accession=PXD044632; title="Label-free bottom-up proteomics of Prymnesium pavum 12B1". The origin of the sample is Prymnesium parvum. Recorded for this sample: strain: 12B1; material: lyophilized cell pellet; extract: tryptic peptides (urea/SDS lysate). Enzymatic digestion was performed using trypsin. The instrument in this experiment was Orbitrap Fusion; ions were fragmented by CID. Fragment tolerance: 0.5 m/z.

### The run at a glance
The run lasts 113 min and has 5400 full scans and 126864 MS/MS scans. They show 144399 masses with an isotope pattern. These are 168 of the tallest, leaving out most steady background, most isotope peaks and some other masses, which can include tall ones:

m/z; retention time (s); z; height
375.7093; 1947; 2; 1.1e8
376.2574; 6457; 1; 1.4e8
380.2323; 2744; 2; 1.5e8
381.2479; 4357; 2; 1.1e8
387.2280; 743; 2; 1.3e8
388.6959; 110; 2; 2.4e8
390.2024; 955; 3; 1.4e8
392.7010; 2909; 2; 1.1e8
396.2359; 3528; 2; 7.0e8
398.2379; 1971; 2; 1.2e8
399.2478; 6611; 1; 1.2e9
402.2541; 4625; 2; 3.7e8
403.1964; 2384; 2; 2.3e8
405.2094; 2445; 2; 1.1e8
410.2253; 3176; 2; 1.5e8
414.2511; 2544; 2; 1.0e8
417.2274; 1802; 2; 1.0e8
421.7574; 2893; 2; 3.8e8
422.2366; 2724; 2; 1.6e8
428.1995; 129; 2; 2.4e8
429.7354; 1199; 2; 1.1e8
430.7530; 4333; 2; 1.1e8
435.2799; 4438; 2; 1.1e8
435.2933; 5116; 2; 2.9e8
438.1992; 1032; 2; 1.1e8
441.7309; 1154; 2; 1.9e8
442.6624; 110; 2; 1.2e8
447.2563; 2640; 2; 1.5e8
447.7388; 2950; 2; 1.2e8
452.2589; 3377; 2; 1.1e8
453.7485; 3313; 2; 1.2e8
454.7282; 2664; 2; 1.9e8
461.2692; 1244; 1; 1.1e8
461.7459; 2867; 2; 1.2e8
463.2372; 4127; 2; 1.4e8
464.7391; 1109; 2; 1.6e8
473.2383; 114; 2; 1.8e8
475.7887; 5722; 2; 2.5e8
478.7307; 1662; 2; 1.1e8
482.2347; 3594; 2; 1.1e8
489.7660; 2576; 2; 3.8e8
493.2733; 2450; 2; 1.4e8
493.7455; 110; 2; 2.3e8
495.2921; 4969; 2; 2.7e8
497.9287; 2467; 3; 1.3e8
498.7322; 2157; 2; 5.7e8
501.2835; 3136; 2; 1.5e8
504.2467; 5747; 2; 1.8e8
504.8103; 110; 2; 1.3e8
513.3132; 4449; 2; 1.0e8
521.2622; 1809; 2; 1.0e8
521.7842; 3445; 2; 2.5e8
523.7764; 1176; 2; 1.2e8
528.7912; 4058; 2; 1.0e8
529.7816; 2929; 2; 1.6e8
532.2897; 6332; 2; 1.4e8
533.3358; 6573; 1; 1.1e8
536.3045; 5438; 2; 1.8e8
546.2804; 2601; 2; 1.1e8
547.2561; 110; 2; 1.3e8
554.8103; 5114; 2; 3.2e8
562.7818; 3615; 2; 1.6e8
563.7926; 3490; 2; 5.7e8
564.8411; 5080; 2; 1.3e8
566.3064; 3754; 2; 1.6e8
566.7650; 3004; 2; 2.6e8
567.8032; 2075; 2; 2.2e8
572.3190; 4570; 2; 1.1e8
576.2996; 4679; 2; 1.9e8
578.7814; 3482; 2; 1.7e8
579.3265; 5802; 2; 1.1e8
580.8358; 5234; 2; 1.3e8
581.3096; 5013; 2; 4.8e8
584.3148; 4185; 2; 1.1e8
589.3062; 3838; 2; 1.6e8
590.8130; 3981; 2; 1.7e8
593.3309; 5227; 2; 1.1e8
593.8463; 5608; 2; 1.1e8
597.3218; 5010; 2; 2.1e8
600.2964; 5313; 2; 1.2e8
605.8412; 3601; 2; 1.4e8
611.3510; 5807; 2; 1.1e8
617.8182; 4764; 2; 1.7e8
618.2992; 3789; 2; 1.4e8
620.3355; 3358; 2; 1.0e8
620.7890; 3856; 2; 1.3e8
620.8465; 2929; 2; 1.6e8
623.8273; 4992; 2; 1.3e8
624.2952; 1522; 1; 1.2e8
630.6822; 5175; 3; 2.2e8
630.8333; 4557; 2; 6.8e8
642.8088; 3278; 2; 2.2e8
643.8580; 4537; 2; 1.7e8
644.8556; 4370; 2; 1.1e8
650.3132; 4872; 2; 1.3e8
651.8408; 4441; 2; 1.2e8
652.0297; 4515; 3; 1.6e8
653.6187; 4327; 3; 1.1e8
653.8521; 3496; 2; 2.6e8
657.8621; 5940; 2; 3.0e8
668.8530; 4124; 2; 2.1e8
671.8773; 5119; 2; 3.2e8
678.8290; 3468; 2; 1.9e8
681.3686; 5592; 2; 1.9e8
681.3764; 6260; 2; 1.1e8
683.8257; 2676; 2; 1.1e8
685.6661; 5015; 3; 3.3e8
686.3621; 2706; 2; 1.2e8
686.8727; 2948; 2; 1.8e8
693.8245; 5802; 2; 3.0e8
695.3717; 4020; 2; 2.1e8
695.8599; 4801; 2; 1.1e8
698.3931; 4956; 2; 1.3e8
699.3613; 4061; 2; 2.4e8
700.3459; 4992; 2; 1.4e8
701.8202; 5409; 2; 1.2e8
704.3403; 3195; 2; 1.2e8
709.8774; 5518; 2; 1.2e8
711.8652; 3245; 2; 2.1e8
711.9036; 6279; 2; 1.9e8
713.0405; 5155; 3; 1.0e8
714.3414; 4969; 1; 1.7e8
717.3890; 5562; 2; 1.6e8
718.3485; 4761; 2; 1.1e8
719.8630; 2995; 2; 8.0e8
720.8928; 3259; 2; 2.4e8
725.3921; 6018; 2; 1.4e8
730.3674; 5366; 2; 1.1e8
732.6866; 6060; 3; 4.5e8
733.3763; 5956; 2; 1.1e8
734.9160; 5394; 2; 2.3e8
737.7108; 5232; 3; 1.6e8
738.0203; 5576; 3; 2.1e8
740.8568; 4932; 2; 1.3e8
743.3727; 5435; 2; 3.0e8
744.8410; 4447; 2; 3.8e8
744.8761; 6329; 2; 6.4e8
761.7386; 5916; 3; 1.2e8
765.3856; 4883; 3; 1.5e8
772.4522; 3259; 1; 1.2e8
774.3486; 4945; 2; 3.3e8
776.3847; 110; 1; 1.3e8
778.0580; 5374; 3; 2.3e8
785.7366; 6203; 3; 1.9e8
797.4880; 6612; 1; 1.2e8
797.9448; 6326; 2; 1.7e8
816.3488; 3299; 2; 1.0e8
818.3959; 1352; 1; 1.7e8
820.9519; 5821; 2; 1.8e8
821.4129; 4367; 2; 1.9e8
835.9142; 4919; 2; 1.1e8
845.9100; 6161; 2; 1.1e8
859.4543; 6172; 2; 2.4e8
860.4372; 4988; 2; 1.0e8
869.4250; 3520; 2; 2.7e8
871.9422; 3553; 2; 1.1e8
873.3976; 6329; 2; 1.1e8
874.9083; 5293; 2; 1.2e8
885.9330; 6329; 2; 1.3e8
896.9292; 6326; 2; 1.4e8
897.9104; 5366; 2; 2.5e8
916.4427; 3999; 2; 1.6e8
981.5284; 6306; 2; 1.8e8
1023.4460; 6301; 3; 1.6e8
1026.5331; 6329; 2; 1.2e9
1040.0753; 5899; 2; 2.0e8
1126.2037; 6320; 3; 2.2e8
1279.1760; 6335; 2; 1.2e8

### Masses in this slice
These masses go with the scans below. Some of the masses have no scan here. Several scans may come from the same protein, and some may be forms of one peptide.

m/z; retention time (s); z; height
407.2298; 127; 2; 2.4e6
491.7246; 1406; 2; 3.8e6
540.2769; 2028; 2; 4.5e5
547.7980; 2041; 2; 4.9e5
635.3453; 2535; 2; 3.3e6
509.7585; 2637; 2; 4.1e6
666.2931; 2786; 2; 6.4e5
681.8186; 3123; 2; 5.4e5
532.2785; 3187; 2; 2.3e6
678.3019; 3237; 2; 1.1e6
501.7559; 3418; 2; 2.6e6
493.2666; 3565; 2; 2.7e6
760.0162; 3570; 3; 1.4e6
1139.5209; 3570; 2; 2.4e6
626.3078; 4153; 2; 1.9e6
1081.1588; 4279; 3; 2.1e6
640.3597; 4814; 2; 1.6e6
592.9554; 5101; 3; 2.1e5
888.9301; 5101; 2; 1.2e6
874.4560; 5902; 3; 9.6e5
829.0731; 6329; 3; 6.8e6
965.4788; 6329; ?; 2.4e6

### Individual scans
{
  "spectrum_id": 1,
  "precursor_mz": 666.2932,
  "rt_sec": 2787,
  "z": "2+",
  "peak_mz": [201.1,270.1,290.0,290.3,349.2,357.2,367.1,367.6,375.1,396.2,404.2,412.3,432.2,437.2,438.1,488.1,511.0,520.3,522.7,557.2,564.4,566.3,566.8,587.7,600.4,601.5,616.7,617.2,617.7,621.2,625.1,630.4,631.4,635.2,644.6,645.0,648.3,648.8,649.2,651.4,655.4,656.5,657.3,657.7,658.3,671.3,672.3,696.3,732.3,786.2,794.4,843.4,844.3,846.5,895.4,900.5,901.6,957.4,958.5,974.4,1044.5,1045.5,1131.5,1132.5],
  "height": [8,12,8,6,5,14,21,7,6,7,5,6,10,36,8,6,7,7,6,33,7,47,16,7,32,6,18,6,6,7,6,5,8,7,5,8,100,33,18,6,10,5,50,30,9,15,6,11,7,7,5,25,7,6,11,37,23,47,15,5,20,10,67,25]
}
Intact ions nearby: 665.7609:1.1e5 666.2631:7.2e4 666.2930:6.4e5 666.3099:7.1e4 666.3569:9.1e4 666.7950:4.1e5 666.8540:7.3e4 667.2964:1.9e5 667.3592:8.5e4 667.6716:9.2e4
Leading candidate: VTSSGGGDAYFDR [very high, 99%]
Peak identities:
- 290.3: y2
- 437.2: y3
- 600.4: y4
- 671.3: y5
- 843.4: y7
- 900.5: y8
- 957.4: y9
- 1044.5: y10
- 522.7: y10++
- 1131.5: y11
- 566.3: y11++
- 616.7: y12++
- 201.1: b2
- 375.1: b4
- 432.2: b5
- 732.3: b9
- 895.4: b10
- 270.1: b3-H2O
- 357.2: b4-H2O
- 404.2: a5
- 657.3: p-H2O++
- 438.1: y3 isotope
- 601.5: y4 isotope
- 672.3: y5 isotope
- 844.3: y7 isotope
- 901.6: y8 isotope
- 958.5: y9 isotope
- 1045.5: y10 isotope
- 1132.5: y11 isotope

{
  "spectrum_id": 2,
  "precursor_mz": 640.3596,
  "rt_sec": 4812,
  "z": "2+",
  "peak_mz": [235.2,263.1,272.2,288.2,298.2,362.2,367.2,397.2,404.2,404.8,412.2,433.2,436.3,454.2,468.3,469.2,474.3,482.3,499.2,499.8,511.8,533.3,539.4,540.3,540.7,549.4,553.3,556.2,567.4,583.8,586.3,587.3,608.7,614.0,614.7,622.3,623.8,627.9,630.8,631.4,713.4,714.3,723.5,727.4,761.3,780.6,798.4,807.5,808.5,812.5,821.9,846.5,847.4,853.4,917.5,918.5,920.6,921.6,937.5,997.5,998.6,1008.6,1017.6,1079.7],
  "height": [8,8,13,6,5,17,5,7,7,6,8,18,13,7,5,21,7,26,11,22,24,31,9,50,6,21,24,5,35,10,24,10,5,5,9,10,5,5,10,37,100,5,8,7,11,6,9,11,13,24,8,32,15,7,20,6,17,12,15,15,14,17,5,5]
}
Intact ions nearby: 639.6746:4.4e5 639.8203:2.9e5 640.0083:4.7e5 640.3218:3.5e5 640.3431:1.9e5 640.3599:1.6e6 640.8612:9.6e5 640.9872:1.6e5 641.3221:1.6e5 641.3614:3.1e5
Leading candidate: LSGPLVC[+57.0215]APIPR [very high, 99%]
Peak identities:
- 272.2: y2
- 482.3: y4
- 553.3: y5
- 713.4: y6
- 812.5: y7
- 511.8: y9++
- 1079.7: y10
- 540.3: y10++
- 583.8: y11++
- 468.3: b5
- 567.4: b6
- 727.4: b7
- 798.4: b8
- 1008.6: b10
- 367.2: y3-H2O
- 549.4: b6-H2O
- 780.6: b8-H2O
- 539.4: a6
- 631.4: p-H2O++
- 714.3: y6 isotope

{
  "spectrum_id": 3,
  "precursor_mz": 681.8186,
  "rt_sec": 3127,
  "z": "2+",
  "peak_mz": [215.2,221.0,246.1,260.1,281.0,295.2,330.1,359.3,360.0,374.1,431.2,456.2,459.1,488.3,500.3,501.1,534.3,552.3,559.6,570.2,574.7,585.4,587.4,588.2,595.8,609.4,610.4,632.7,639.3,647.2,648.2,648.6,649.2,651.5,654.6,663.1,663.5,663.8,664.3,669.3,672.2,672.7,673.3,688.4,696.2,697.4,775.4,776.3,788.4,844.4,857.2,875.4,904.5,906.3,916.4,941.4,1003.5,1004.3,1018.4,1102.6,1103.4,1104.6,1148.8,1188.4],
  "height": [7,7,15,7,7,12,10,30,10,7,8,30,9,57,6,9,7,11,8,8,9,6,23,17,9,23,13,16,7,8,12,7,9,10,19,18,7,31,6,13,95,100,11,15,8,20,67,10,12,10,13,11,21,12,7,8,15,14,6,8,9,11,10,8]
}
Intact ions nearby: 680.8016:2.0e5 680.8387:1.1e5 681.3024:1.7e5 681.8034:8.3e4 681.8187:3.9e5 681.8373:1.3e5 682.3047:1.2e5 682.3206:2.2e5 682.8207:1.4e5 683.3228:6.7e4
Leading candidate: VDDEESTVELAR [very high, 99%]
Peak identities:
- 246.1: y2
- 359.3: y3
- 488.3: y4
- 587.4: y5
- 688.4: y6
- 775.4: y7
- 904.5: y8
- 574.7: y10++
- 215.2: b2
- 330.1: b3
- 459.1: b4
- 588.2: b5
- 875.4: b8
- 1188.4: b11
- 570.2: b5-H2O
- 431.2: a4
- 672.7: p-H2O++

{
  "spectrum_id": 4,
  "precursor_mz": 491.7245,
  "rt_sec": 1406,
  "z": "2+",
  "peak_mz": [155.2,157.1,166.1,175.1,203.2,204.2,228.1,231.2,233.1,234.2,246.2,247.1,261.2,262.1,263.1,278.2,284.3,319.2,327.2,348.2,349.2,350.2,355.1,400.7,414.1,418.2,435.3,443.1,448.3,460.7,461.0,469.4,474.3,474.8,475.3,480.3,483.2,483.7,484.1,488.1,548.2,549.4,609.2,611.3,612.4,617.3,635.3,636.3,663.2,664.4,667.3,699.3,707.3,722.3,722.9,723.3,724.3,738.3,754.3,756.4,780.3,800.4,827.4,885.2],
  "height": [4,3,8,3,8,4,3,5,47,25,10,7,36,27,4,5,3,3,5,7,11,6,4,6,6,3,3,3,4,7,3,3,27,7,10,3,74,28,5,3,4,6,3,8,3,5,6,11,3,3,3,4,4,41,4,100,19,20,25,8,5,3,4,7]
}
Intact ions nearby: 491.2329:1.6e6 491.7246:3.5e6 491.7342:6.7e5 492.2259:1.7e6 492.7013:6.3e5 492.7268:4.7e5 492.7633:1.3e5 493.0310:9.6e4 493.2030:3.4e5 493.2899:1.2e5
Leading candidate: FLSSGGDDGK [very high, 99%]
Peak identities:
- 319.2: y3
- 246.2: y5++
- 548.2: y6
- 635.3: y7
- 722.3: y8
- 261.2: b2
- 348.2: b3
- 435.3: b4
- 549.4: b6
- 664.4: b7
- 617.3: y7-H2O
- 233.1: a2
- 636.3: a7
- 474.3: b5-H2O or y5-NH3

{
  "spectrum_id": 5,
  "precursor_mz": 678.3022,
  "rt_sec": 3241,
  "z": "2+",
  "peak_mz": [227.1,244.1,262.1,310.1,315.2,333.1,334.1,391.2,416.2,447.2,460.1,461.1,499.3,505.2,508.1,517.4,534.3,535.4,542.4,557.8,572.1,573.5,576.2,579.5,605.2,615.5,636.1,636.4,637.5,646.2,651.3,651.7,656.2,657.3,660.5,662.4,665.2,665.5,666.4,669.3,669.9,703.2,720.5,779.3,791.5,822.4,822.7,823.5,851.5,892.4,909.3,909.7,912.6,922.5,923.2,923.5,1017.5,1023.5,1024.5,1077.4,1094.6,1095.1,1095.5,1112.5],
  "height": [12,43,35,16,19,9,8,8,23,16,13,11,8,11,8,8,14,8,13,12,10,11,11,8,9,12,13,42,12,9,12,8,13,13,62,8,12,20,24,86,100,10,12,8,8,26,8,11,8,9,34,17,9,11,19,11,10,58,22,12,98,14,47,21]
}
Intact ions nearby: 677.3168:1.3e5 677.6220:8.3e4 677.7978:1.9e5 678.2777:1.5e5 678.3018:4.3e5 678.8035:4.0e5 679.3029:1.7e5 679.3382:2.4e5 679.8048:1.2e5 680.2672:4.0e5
Leading candidate: TC[+57.0215]ANSWGYTAPK [very high, 99%]
Peak identities:
- 244.1: y2
- 315.2: y3
- 416.2: y4
- 636.4: y6
- 822.4: y7
- 909.3: y8
- 1023.5: y9
- 1094.6: y10
- 262.1: b2
- 333.1: b3
- 447.2: b4
- 534.3: b5
- 1112.5: b10
- 703.2: b6-NH3
- 669.3: p-H2O++
- 637.5: y6 isotope
- 1024.5: y9 isotope

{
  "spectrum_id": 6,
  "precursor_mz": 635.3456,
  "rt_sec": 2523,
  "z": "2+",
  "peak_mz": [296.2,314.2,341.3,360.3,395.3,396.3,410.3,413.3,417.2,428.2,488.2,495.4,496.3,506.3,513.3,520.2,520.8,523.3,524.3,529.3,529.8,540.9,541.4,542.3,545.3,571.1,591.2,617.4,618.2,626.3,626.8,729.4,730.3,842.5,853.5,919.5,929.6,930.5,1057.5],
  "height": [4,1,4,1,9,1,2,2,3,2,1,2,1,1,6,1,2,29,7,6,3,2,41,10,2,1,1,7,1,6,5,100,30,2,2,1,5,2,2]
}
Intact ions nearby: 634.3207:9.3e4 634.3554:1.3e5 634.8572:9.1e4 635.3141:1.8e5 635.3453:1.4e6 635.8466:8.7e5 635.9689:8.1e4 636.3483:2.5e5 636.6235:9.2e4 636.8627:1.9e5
Leading candidate: LVQSLPSGAGGQR [very high, 99%]
Peak identities:
- 417.2: y4
- 545.3: y6
- 729.4: y8
- 842.5: y9
- 929.6: y10
- 1057.5: y11
- 529.3: y11++
- 341.3: b3
- 428.2: b4
- 541.4: b5
- 853.5: b9
- 410.3: b4-H2O
- 523.3: b5-H2O
- 513.3: a5
- 626.3: p-H2O++
- 542.3: b5 isotope
- 730.3: y8 isotope
- 930.5: y10 isotope

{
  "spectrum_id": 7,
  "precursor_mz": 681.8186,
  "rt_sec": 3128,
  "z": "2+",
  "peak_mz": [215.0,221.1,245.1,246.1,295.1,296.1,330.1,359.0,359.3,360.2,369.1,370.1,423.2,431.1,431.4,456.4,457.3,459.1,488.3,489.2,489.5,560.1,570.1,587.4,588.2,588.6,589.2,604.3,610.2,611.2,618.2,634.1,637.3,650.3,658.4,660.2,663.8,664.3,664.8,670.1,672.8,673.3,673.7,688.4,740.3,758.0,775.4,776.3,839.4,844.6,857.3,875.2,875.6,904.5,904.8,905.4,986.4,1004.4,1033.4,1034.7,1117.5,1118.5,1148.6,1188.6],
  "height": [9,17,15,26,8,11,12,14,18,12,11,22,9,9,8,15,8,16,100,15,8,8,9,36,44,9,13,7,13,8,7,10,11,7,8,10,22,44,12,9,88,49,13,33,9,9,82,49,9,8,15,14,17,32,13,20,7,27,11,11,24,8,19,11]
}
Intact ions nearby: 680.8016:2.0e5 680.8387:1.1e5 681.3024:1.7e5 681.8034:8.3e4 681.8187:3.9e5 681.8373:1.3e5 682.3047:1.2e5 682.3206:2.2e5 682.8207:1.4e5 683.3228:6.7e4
Same precursor as scan 3 and at about the same time. Shared peaks include that scan's b11, y2, y3, y4, y5, y6, y7 and y8.
Leading candidate: VDDEESTVELAR [very high, 99%]
Peak identities:
- 246.1: y2
- 359.3: y3
- 488.3: y4
- 587.4: y5
- 688.4: y6
- 775.4: y7
- 904.5: y8
- 1033.4: y9
- 1148.6: y10
- 215.0: b2
- 330.1: b3
- 459.1: b4
- 588.2: b5
- 1004.4: b9
- 1117.5: b10
- 1188.6: b11
- 570.1: b5-H2O
- 857.3: b8-H2O
- 986.4: b9-H2O
- 431.1: a4
- 672.8: p-H2O++
- 489.2: y4 isotope
- 1118.5: b10 isotope

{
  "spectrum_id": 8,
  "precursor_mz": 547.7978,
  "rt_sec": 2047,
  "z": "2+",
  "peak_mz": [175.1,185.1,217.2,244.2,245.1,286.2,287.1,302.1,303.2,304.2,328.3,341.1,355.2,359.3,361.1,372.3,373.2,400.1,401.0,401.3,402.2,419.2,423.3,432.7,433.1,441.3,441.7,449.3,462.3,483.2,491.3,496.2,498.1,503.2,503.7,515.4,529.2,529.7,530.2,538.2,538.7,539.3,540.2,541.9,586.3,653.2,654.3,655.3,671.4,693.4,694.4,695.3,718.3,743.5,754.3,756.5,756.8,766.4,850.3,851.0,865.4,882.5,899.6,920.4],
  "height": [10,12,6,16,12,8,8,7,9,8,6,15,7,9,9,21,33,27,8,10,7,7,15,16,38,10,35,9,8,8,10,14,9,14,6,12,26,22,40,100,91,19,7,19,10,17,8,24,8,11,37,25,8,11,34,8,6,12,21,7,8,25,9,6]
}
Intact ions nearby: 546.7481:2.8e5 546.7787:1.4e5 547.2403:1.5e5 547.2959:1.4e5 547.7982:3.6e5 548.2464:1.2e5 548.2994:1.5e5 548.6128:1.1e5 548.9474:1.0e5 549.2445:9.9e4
Leading candidate: LVQVDVHER [very high, 99%]
Peak identities:
- 175.1: y1
- 441.3: y3
- 655.3: y5
- 328.3: y5++
- 754.3: y6
- 882.5: y7
- 441.7: y7++
- 491.3: y8++
- 341.1: b3
- 920.4: b8
- 286.2: y2-H2O
- 287.1: y2-NH3
- 865.4: y7-NH3
- 185.1: a2
- 423.3: b4-NH3 or y3-H2O
- 538.7: p-H2O++

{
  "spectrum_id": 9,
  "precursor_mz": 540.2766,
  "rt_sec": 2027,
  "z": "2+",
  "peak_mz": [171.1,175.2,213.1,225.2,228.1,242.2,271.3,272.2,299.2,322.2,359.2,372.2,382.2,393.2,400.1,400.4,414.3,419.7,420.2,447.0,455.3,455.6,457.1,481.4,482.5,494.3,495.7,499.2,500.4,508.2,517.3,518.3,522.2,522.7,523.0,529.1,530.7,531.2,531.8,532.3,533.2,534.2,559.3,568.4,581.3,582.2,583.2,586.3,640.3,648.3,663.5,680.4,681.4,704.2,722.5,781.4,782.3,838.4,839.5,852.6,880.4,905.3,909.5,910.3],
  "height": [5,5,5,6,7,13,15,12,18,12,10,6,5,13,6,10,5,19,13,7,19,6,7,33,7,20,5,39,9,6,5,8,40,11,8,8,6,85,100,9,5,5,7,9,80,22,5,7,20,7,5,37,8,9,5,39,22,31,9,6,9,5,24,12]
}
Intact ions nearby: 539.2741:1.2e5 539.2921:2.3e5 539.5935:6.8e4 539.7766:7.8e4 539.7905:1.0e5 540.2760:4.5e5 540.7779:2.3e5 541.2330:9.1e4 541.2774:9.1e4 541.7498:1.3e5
Leading candidate: GIGATVSTAM[+15.9949]R [very high, 99%]
Peak identities:
- 175.2: y1
- 322.2: y2
- 393.2: y3
- 494.3: y4
- 581.3: y5
- 680.4: y6
- 781.4: y7
- 852.6: y8
- 909.5: y9
- 455.3: y9++
- 171.1: b2
- 228.1: b3
- 299.2: b4
- 400.1: b5
- 499.2: b6
- 586.3: b7
- 905.3: b10
- 382.2: b5-H2O
- 481.4: b6-H2O
- 568.4: b7-H2O
- 271.3: a4
- 531.8: p-H2O++
- 482.5: b6-H2O isotope
- 500.4: b6 isotope
- 582.2: y5 isotope
- 681.4: y6 isotope
- 782.3: y7 isotope

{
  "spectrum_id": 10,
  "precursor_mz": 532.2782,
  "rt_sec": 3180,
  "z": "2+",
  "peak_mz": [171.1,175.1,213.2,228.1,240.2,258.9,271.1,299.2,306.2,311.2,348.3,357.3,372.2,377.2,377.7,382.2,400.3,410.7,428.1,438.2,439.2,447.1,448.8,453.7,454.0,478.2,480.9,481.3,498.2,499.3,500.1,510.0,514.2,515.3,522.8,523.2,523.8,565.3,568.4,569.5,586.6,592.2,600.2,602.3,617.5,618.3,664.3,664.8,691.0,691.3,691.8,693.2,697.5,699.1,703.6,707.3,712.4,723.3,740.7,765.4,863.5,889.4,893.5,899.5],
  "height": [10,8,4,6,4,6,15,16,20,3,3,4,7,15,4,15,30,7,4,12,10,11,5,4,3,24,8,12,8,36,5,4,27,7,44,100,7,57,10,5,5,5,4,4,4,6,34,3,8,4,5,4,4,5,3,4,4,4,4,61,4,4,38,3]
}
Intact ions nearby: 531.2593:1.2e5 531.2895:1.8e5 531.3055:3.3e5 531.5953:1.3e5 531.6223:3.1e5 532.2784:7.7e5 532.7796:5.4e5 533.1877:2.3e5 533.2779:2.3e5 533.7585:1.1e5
Compared with scan 9, the neutral mass is about 16.00 Da lighter. Recurring here: scan 9's b2, b3, b4, b5, b6 and y1. Shifted by that mass: scan 9's b10 to 889.4, y2 to 306.2, y3 to 377.2, y4 to 478.2, y5 to 565.3.
Leading candidate: GIGATVSTAMR [very high, 99%]
Peak identities:
- 175.1: y1
- 306.2: y2
- 377.2: y3
- 478.2: y4
- 565.3: y5
- 664.3: y6
- 765.4: y7
- 893.5: y9
- 447.1: y9++
- 171.1: b2
- 228.1: b3
- 299.2: b4
- 400.3: b5
- 499.3: b6
- 889.4: b10
- 438.2: y9-H2O++
- 382.2: b5-H2O
- 481.3: b6-H2O
- 568.4: b7-H2O
- 271.1: a4
- 372.2: a5
- 523.2: p-H2O++
- 569.5: b7-H2O isotope

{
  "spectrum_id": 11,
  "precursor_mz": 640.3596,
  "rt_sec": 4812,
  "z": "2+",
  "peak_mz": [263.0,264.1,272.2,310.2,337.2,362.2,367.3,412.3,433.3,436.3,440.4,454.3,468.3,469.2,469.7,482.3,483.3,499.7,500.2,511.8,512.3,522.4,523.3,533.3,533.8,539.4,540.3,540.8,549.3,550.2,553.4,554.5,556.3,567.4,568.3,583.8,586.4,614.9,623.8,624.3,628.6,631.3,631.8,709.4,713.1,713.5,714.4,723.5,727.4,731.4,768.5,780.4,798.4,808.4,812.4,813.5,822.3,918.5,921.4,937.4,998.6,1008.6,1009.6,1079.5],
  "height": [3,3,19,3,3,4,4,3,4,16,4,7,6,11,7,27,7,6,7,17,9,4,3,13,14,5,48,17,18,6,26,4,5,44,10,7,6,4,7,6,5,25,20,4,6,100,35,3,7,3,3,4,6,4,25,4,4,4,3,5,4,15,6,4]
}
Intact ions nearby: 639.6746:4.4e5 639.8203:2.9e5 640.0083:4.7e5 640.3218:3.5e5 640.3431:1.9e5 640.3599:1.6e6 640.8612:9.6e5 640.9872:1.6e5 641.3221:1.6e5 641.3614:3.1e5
Same precursor as scan 2 and at about the same time. Recurring here: scan 2's y2, y4, y5, y6, y7, y9++, y10++ and y11++.
Leading candidate: LSGPLVC[+57.0215]APIPR [very high, 99%]
Peak identities:
- 272.2: y2
- 482.3: y4
- 553.4: y5
- 713.5: y6
- 812.4: y7
- 511.8: y9++
- 540.3: y10++
- 583.8: y11++
- 468.3: b5
- 567.4: b6
- 727.4: b7
- 798.4: b8
- 1008.6: b10
- 367.3: y3-H2O
- 337.2: b4-H2O
- 549.3: b6-H2O
- 709.4: b7-H2O
- 780.4: b8-H2O
- 539.4: a6
- 631.3: p-H2O++
- 483.3: y4 isotope
- 550.2: b6-H2O isotope
- 554.5: y5 isotope
- 568.3: b6 isotope
- 714.4: y6 isotope
- 813.5: y7 isotope
- 1009.6: b10 isotope

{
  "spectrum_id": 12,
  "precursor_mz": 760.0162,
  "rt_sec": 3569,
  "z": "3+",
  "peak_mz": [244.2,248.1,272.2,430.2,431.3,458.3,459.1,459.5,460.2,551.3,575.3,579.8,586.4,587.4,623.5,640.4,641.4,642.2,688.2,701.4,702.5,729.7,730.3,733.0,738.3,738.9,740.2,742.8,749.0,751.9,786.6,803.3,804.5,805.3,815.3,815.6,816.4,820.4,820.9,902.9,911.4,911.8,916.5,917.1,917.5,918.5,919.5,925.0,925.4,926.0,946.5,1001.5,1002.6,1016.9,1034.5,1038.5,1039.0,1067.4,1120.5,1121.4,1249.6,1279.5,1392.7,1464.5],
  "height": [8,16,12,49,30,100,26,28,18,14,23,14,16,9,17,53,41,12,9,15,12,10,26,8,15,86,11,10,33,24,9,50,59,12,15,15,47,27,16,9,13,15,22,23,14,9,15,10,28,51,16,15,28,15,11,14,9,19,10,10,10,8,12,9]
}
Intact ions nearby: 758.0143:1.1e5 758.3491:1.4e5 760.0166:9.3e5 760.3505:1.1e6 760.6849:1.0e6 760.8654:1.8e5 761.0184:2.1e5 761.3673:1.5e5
Leading candidate: VSNEPIYDDSGTGQNDQPITK [very high, 99%]
Peak identities:
- 248.1: y2
- 458.3: y4
- 586.4: y5
- 701.4: y6
- 815.3: y7
- 551.3: y10++
- 579.8: y11++
- 623.5: y12++
- 738.3: y14++
- 925.0: y17++
- 430.2: b4
- 640.4: b6
- 803.3: b7
- 1120.5: b10
- 911.4: b17++
- 459.1: y4 isotope

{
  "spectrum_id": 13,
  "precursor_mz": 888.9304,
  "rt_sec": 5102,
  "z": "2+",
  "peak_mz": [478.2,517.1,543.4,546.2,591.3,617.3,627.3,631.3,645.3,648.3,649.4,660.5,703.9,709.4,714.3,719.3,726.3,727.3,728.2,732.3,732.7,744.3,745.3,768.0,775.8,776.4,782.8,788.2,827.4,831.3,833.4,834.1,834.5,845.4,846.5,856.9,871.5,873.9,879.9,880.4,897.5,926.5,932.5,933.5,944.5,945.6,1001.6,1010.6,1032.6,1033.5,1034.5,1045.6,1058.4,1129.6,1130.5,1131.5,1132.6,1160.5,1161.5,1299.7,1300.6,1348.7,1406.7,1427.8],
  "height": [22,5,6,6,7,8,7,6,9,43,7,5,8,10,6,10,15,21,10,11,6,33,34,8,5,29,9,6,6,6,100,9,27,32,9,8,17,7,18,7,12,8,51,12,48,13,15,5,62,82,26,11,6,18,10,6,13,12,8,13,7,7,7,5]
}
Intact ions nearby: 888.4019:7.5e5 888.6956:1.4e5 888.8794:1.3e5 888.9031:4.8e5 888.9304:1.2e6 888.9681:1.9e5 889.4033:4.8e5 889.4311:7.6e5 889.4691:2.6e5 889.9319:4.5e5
Leading candidate: VITDGMDIVGGAGIC[+57.0215]NGK [very high, 99%]
Peak identities:
- 478.2: y4
- 591.3: y5
- 648.3: y6
- 719.3: y7
- 776.4: y8
- 833.4: y9
- 932.5: y10
- 1045.6: y11
- 1160.5: y12
- 1348.7: y14
- 782.8: y16++
- 617.3: b6
- 732.3: b7
- 845.4: b8
- 944.5: b9
- 1001.6: b10
- 1058.4: b11
- 1129.6: b12
- 1299.7: b14
- 631.3: y6-NH3
- 714.3: b7-H2O
- 827.4: b8-H2O
- 926.5: b9-H2O
- 879.9: p-H2O++
- 649.4: y6 isotope
- 846.5: b8 isotope
- 933.5: y10 isotope
- 945.6: b9 isotope
- 1130.5: b12 isotope
- 1161.5: y12 isotope
- 1300.6: b14 isotope

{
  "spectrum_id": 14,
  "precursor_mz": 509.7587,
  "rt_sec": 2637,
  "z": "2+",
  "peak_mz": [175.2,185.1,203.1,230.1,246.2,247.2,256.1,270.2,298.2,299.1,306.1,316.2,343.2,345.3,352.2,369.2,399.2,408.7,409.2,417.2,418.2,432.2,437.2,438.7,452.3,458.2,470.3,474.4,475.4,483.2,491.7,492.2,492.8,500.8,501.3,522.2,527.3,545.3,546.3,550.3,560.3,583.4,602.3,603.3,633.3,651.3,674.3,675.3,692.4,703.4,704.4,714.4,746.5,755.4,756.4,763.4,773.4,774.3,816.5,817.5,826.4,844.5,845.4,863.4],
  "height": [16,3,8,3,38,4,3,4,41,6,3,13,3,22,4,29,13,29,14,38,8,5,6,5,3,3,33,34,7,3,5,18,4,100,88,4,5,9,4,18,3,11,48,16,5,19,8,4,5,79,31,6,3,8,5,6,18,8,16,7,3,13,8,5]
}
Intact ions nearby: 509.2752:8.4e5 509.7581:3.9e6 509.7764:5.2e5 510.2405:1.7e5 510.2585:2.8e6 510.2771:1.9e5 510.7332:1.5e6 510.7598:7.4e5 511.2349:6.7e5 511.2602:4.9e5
Leading candidate: DSLTQEVAR [very high, 99%]
Peak identities:
- 175.2: y1
- 246.2: y2
- 345.3: y3
- 474.4: y4
- 602.3: y5
- 703.4: y6
- 352.2: y6++
- 816.5: y7
- 408.7: y7++
- 452.3: y8++
- 203.1: b2
- 316.2: b3
- 417.2: b4
- 545.3: b5
- 674.3: b6
- 773.4: b7
- 844.5: b8
- 185.1: b2-H2O
- 298.2: b3-H2O
- 399.2: b4-H2O
- 527.3: b5-H2O
- 755.4: b7-H2O
- 826.4: b8-H2O
- 500.8: p-H2O++
- 418.2: b4 isotope
- 475.4: y4 isotope
- 546.3: b5 isotope
- 603.3: y5 isotope
- 675.3: b6 isotope
- 704.4: y6 isotope
- 774.3: b7 isotope
- 817.5: y7 isotope
- 845.4: b8 isotope

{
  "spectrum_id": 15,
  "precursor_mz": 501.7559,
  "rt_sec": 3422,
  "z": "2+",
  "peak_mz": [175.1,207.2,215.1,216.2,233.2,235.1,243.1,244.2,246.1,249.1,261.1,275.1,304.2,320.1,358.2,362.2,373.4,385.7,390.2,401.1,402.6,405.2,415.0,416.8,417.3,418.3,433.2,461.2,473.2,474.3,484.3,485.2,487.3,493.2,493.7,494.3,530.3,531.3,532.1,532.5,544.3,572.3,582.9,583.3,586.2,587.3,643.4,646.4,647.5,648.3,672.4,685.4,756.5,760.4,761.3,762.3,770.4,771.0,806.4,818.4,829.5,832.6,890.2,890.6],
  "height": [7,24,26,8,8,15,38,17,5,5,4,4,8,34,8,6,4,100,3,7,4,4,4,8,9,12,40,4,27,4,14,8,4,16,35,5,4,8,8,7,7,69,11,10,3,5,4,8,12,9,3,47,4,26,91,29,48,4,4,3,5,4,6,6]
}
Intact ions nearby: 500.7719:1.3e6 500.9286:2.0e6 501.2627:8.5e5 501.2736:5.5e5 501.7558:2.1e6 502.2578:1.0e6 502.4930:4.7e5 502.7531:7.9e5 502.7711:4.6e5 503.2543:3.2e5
Leading candidate: LEDDLIER [high, 90%]
Peak identities:
- 175.1: y1
- 304.2: y2
- 417.3: y3
- 530.3: y4
- 760.4: y6
- 243.1: b2
- 358.2: b3
- 473.2: b4
- 586.2: b5
- 215.1: a2
- 493.7: p-NH3++
- 474.3: b4 isotope

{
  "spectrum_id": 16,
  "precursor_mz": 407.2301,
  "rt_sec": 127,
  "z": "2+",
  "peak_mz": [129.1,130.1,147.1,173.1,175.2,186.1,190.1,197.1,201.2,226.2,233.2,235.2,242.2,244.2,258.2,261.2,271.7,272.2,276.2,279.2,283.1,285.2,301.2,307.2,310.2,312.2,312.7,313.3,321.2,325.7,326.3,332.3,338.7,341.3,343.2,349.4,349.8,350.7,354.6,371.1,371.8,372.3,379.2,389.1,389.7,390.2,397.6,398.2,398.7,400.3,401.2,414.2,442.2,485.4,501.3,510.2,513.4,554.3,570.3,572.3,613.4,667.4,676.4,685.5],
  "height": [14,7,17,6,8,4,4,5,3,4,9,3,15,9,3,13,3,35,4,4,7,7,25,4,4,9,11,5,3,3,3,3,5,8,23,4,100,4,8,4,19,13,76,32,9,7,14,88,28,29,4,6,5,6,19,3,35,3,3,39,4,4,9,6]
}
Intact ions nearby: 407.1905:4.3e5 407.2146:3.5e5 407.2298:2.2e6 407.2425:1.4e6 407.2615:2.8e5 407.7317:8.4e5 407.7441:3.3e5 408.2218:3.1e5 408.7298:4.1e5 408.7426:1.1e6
Leading candidate: DGQLKPR [high, 90%]
Peak identities:
- 175.2: y1
- 272.2: y2
- 400.3: y3
- 513.4: y4
- 349.8: y6++
- 173.1: b2
- 301.2: b3
- 414.2: b4
- 283.1: b3-H2O
- 398.2: p-H2O++
- 401.2: y3 isotope

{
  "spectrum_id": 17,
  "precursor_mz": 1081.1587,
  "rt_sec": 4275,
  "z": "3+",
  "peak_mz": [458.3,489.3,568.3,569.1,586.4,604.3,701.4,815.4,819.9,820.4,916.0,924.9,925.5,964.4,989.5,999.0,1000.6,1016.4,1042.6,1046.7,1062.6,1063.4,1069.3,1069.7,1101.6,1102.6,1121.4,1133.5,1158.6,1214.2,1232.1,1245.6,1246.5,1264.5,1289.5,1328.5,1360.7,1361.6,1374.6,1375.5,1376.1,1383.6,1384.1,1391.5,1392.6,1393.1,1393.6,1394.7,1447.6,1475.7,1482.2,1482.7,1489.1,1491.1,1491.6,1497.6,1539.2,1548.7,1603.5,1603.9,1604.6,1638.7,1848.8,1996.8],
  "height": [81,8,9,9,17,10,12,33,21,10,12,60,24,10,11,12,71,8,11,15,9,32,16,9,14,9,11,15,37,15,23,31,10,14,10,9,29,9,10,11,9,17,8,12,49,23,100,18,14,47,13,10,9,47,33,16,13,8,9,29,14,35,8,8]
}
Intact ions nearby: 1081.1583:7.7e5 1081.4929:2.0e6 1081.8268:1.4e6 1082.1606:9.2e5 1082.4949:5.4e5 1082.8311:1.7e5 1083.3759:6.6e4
Compared with scan 12, the neutral mass is about 963.43 Da heavier. The peaks in common include scan 12's y4, y5, y6, y7 and y17++. Moved by the same mass, divided by the ion's charge: scan 12's b4 to 1393.6 (b14 here), b6 to 1603.9 (b16 here), b17++ to 1392.6 (b27++ here).
Leading candidate: FLSSGGDDGKVSNEPIYDDSGTGQNDQPITK [very high, 99%]
Peak identities:
- 458.3: y4
- 586.4: y5
- 701.4: y6
- 815.4: y7
- 1000.6: y9
- 1101.6: y10
- 1158.6: y11
- 1245.6: y12
- 1360.7: y13
- 1475.7: y14
- 1638.7: y15
- 819.9: y15++
- 1848.8: y17
- 924.9: y17++
- 989.5: y18++
- 1046.7: y19++
- 1232.1: y23++
- 1289.5: y24++
- 1376.1: y26++
- 1447.6: y28++
- 1491.1: y29++
- 964.4: b10
- 1063.4: b11
- 1264.5: b13
- 1393.6: b14
- 1603.9: b16
- 1996.8: b19
- 999.0: b19++
- 1042.6: b20++
- 1121.4: b22++
- 1214.2: b24++
- 1328.5: b26++
- 1392.6: b27++
- 1497.6: b29++
- 568.3: y5-H2O
- 916.0: y17-H2O++
- 1482.2: y29-H2O++
- 1133.5: b12-NH3
- 1383.6: b27-H2O++
- 1489.1: b29-NH3++ or b29-H2O++
- 1102.6: y10 isotope
- 1361.6: y13 isotope
- 1394.7: b14 isotope

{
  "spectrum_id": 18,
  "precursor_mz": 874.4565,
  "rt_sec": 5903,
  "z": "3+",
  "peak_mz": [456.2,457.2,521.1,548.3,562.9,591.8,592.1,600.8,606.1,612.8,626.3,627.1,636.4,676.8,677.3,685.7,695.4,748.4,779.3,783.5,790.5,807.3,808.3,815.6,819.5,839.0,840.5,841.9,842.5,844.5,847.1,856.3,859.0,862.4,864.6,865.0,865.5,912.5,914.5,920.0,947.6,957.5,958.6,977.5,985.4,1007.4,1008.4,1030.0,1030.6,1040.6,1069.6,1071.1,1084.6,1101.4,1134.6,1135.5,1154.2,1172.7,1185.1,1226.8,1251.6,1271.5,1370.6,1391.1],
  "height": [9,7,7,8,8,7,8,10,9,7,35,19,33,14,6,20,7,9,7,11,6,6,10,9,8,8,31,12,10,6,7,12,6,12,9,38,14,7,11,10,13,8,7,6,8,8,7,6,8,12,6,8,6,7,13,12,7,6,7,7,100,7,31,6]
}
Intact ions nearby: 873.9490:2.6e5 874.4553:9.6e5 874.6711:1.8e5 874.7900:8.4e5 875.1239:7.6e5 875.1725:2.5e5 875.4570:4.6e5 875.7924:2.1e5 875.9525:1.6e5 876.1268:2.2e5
Leading candidate: IGSHSFDANATVAVPNSLGPGELLVR [high, 90%]
Peak identities:
- 783.5: y7
- 840.5: y8
- 1040.6: y10
- 1251.6: y12
- 626.3: y12++
- 847.1: y17++
- 1101.4: b11
- 600.8: b12++
- 1271.5: b13
- 636.4: b13++
- 1370.6: b14
- 685.7: b14++
- 920.0: b19++
- 676.8: b14-H2O++

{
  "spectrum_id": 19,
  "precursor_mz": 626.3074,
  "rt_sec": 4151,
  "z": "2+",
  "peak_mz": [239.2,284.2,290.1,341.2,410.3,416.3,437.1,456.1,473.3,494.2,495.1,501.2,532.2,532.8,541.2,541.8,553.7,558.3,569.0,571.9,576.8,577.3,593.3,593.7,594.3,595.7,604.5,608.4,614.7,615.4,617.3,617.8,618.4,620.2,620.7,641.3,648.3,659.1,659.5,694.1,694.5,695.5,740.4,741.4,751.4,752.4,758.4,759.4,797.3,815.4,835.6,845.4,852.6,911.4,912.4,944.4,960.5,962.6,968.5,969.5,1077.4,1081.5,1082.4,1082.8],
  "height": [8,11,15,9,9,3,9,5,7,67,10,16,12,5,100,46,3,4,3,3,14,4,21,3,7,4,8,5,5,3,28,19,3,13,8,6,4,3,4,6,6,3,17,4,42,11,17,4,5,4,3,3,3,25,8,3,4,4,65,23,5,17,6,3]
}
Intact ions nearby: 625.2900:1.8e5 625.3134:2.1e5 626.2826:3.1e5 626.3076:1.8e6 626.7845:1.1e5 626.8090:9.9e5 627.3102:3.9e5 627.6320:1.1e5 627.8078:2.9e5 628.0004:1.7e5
Leading candidate: VALGC[+57.0215]GTVGFDR [very high, 99%]
Peak identities:
- 290.1: y2
- 437.1: y3
- 494.2: y4
- 593.3: y5
- 694.5: y6
- 751.4: y7
- 911.4: y8
- 968.5: y9
- 1081.5: y10
- 541.2: y10++
- 576.8: y11++
- 284.2: b3
- 341.2: b4
- 501.2: b5
- 558.3: b6
- 659.5: b7
- 758.4: b8
- 815.4: b9
- 962.6: b10
- 1077.4: b11
- 532.2: y10-H2O++
- 641.3: b7-H2O
- 740.4: b8-H2O
- 797.3: b9-H2O
- 944.4: b10-H2O
- 473.3: a5
- 617.3: p-H2O++
- 495.1: y4 isotope
- 695.5: y6 isotope
- 741.4: b8-H2O isotope
- 752.4: y7 isotope
- 759.4: b8 isotope
- 912.4: y8 isotope
- 969.5: y9 isotope
- 1082.4: y10 isotope

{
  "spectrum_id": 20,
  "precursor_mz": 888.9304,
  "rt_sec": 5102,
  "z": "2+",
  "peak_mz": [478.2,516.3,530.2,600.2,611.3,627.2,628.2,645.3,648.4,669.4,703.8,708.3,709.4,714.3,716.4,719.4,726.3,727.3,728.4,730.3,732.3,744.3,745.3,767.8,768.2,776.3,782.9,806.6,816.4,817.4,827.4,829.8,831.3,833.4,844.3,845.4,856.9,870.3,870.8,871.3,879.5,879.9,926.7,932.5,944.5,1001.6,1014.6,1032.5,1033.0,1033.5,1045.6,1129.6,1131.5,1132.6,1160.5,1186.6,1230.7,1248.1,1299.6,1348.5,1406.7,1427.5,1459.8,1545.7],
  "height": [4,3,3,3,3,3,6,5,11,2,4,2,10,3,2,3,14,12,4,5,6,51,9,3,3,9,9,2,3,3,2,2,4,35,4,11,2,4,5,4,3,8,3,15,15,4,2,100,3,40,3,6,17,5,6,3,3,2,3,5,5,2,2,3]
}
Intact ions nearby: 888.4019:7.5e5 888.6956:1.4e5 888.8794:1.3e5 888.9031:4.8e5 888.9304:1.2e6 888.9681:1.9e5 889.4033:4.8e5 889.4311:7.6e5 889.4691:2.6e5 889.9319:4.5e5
The same precursor as scan 13 and at about the same time. Recurring here: scan 13's y7, y8, y9, y10, y11, y12, y14 and y16++.
Leading candidate: VITDGMDIVGGAGIC[+57.0215]NGK [very high, 99%]
Peak identities:
- 478.2: y4
- 648.4: y6
- 719.4: y7
- 776.3: y8
- 833.4: y9
- 932.5: y10
- 1045.6: y11
- 1160.5: y12
- 1348.5: y14
- 782.9: y16++
- 732.3: b7
- 845.4: b8
- 944.5: b9
- 1001.6: b10
- 1129.6: b12
- 1186.6: b13
- 1299.6: b14
- 1459.8: b15
- 816.4: y9-NH3
- 714.3: b7-H2O
- 827.4: b8-H2O
- 1545.7: a16
- 879.9: p-H2O++

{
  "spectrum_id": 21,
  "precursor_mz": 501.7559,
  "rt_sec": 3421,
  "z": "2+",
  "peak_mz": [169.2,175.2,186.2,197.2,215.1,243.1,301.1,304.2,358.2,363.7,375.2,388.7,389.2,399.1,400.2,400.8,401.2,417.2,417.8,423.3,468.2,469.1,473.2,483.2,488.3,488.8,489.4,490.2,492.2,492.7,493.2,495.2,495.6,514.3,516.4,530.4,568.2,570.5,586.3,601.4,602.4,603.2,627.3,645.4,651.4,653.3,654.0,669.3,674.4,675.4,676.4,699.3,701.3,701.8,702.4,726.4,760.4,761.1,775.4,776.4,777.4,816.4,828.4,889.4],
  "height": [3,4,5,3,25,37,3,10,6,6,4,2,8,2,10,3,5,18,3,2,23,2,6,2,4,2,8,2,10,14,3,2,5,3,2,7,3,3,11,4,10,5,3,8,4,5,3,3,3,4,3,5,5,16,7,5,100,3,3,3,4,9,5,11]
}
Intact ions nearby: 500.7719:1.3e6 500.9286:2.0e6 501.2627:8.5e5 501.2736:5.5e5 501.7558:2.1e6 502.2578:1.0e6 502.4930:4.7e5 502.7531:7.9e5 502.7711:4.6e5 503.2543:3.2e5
Same precursor as scan 15 and at about the same time. The peaks in common include scan 15's b3, b4, b5, y1, y2, y3, y4 and y6.
Leading candidate: LEDDLIER [very high, 99%]
Peak identities:
- 175.2: y1
- 304.2: y2
- 417.2: y3
- 530.4: y4
- 645.4: y5
- 760.4: y6
- 889.4: y7
- 243.1: b2
- 358.2: b3
- 473.2: b4
- 586.3: b5
- 828.4: b7
- 400.2: y3-NH3
- 627.3: y5-H2O
- 568.2: b5-H2O
- 215.1: a2
- 492.7: p-H2O++

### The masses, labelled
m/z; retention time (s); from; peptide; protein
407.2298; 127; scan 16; DGQLKPR; Hydroxymethylglutaryl-CoA synthase (A0AB34IQK4)
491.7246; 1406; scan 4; FLSSGGDDGK; Uncharacterized protein (A0AB34JKZ6)
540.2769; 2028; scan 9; GIGATVSTAM[+15.9949]R; Acyl-coenzyme A dehydrogenase (A0AB34I9C9)
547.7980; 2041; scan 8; LVQVDVHER; Acyl-coenzyme A dehydrogenase (A0AB34I9C9)
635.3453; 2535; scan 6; LVQSLPSGAGGQR; Acyl-coenzyme A dehydrogenase (A0AB34I9C9)
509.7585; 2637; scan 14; DSLTQEVAR; Acyl-coenzyme A dehydrogenase (A0AB34I9C9)
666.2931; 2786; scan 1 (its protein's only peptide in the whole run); VTSSGGGDAYFDR; Non-structural maintenance of chromosomes element 4 (A0AB34J9S5) (rests on one peptide)
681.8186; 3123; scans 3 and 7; VDDEESTVELAR; Phosphoinositide phospholipase C (A0AB34K031)
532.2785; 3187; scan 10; GIGATVSTAMR; Acyl-coenzyme A dehydrogenase (A0AB34I9C9)
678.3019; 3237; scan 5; TC[+57.0215]ANSWGYTAPK; Hydroxymethylglutaryl-CoA synthase (A0AB34IQK4)
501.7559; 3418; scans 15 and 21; LEDDLIER; Hydroxymethylglutaryl-CoA synthase (A0AB34IQK4)
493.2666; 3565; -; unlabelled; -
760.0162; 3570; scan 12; VSNEPIYDDSGTGQNDQPITK; Uncharacterized protein (A0AB34JKZ6)
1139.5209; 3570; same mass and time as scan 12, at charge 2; VSNEPIYDDSGTGQNDQPITK; Uncharacterized protein (A0AB34JKZ6)
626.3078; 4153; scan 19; VALGC[+57.0215]GTVGFDR; Acyl-coenzyme A dehydrogenase (A0AB34I9C9)
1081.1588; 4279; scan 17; FLSSGGDDGKVSNEPIYDDSGTGQNDQPITK; Uncharacterized protein (A0AB34JKZ6)
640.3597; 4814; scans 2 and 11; LSGPLVC[+57.0215]APIPR; Hydroxymethylglutaryl-CoA synthase (A0AB34IQK4)
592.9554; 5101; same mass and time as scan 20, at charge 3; VITDGMDIVGGAGIC[+57.0215]NGK; Acyl-coenzyme A dehydrogenase (A0AB34I9C9)
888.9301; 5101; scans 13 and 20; VITDGMDIVGGAGIC[+57.0215]NGK; Acyl-coenzyme A dehydrogenase (A0AB34I9C9)
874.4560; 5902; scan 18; IGSHSFDANATVAVPNSLGPGELLVR; Acyl-coenzyme A dehydrogenase (A0AB34I9C9)
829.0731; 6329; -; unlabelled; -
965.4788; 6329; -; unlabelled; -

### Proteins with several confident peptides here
- Scans 2, 5, 11, 15, 16 and 21: 4 peptides of Hydroxymethylglutaryl-CoA synthase (AB1Y20_010897, A0AB34IQK4). These scans cover residues 7-21, 298-309 and 466-477 of its 537 residues.
- Scans 4, 12 and 17: 3 peptides of Uncharacterized protein (AB1Y20_021338, A0AB34JKZ6). These scans cover residues 99-129 of its 171 residues.
- Scans 6, 8, 9, 10, 13, 14, 18, 19 and 20: 7 peptides of Acyl-coenzyme A dehydrogenase (AB1Y20_016890, A0AB34I9C9). These scans cover residues 52-63, 152-177, 421-438, 519-529, 663-671, 745-753 and 775-787 of its 793 residues.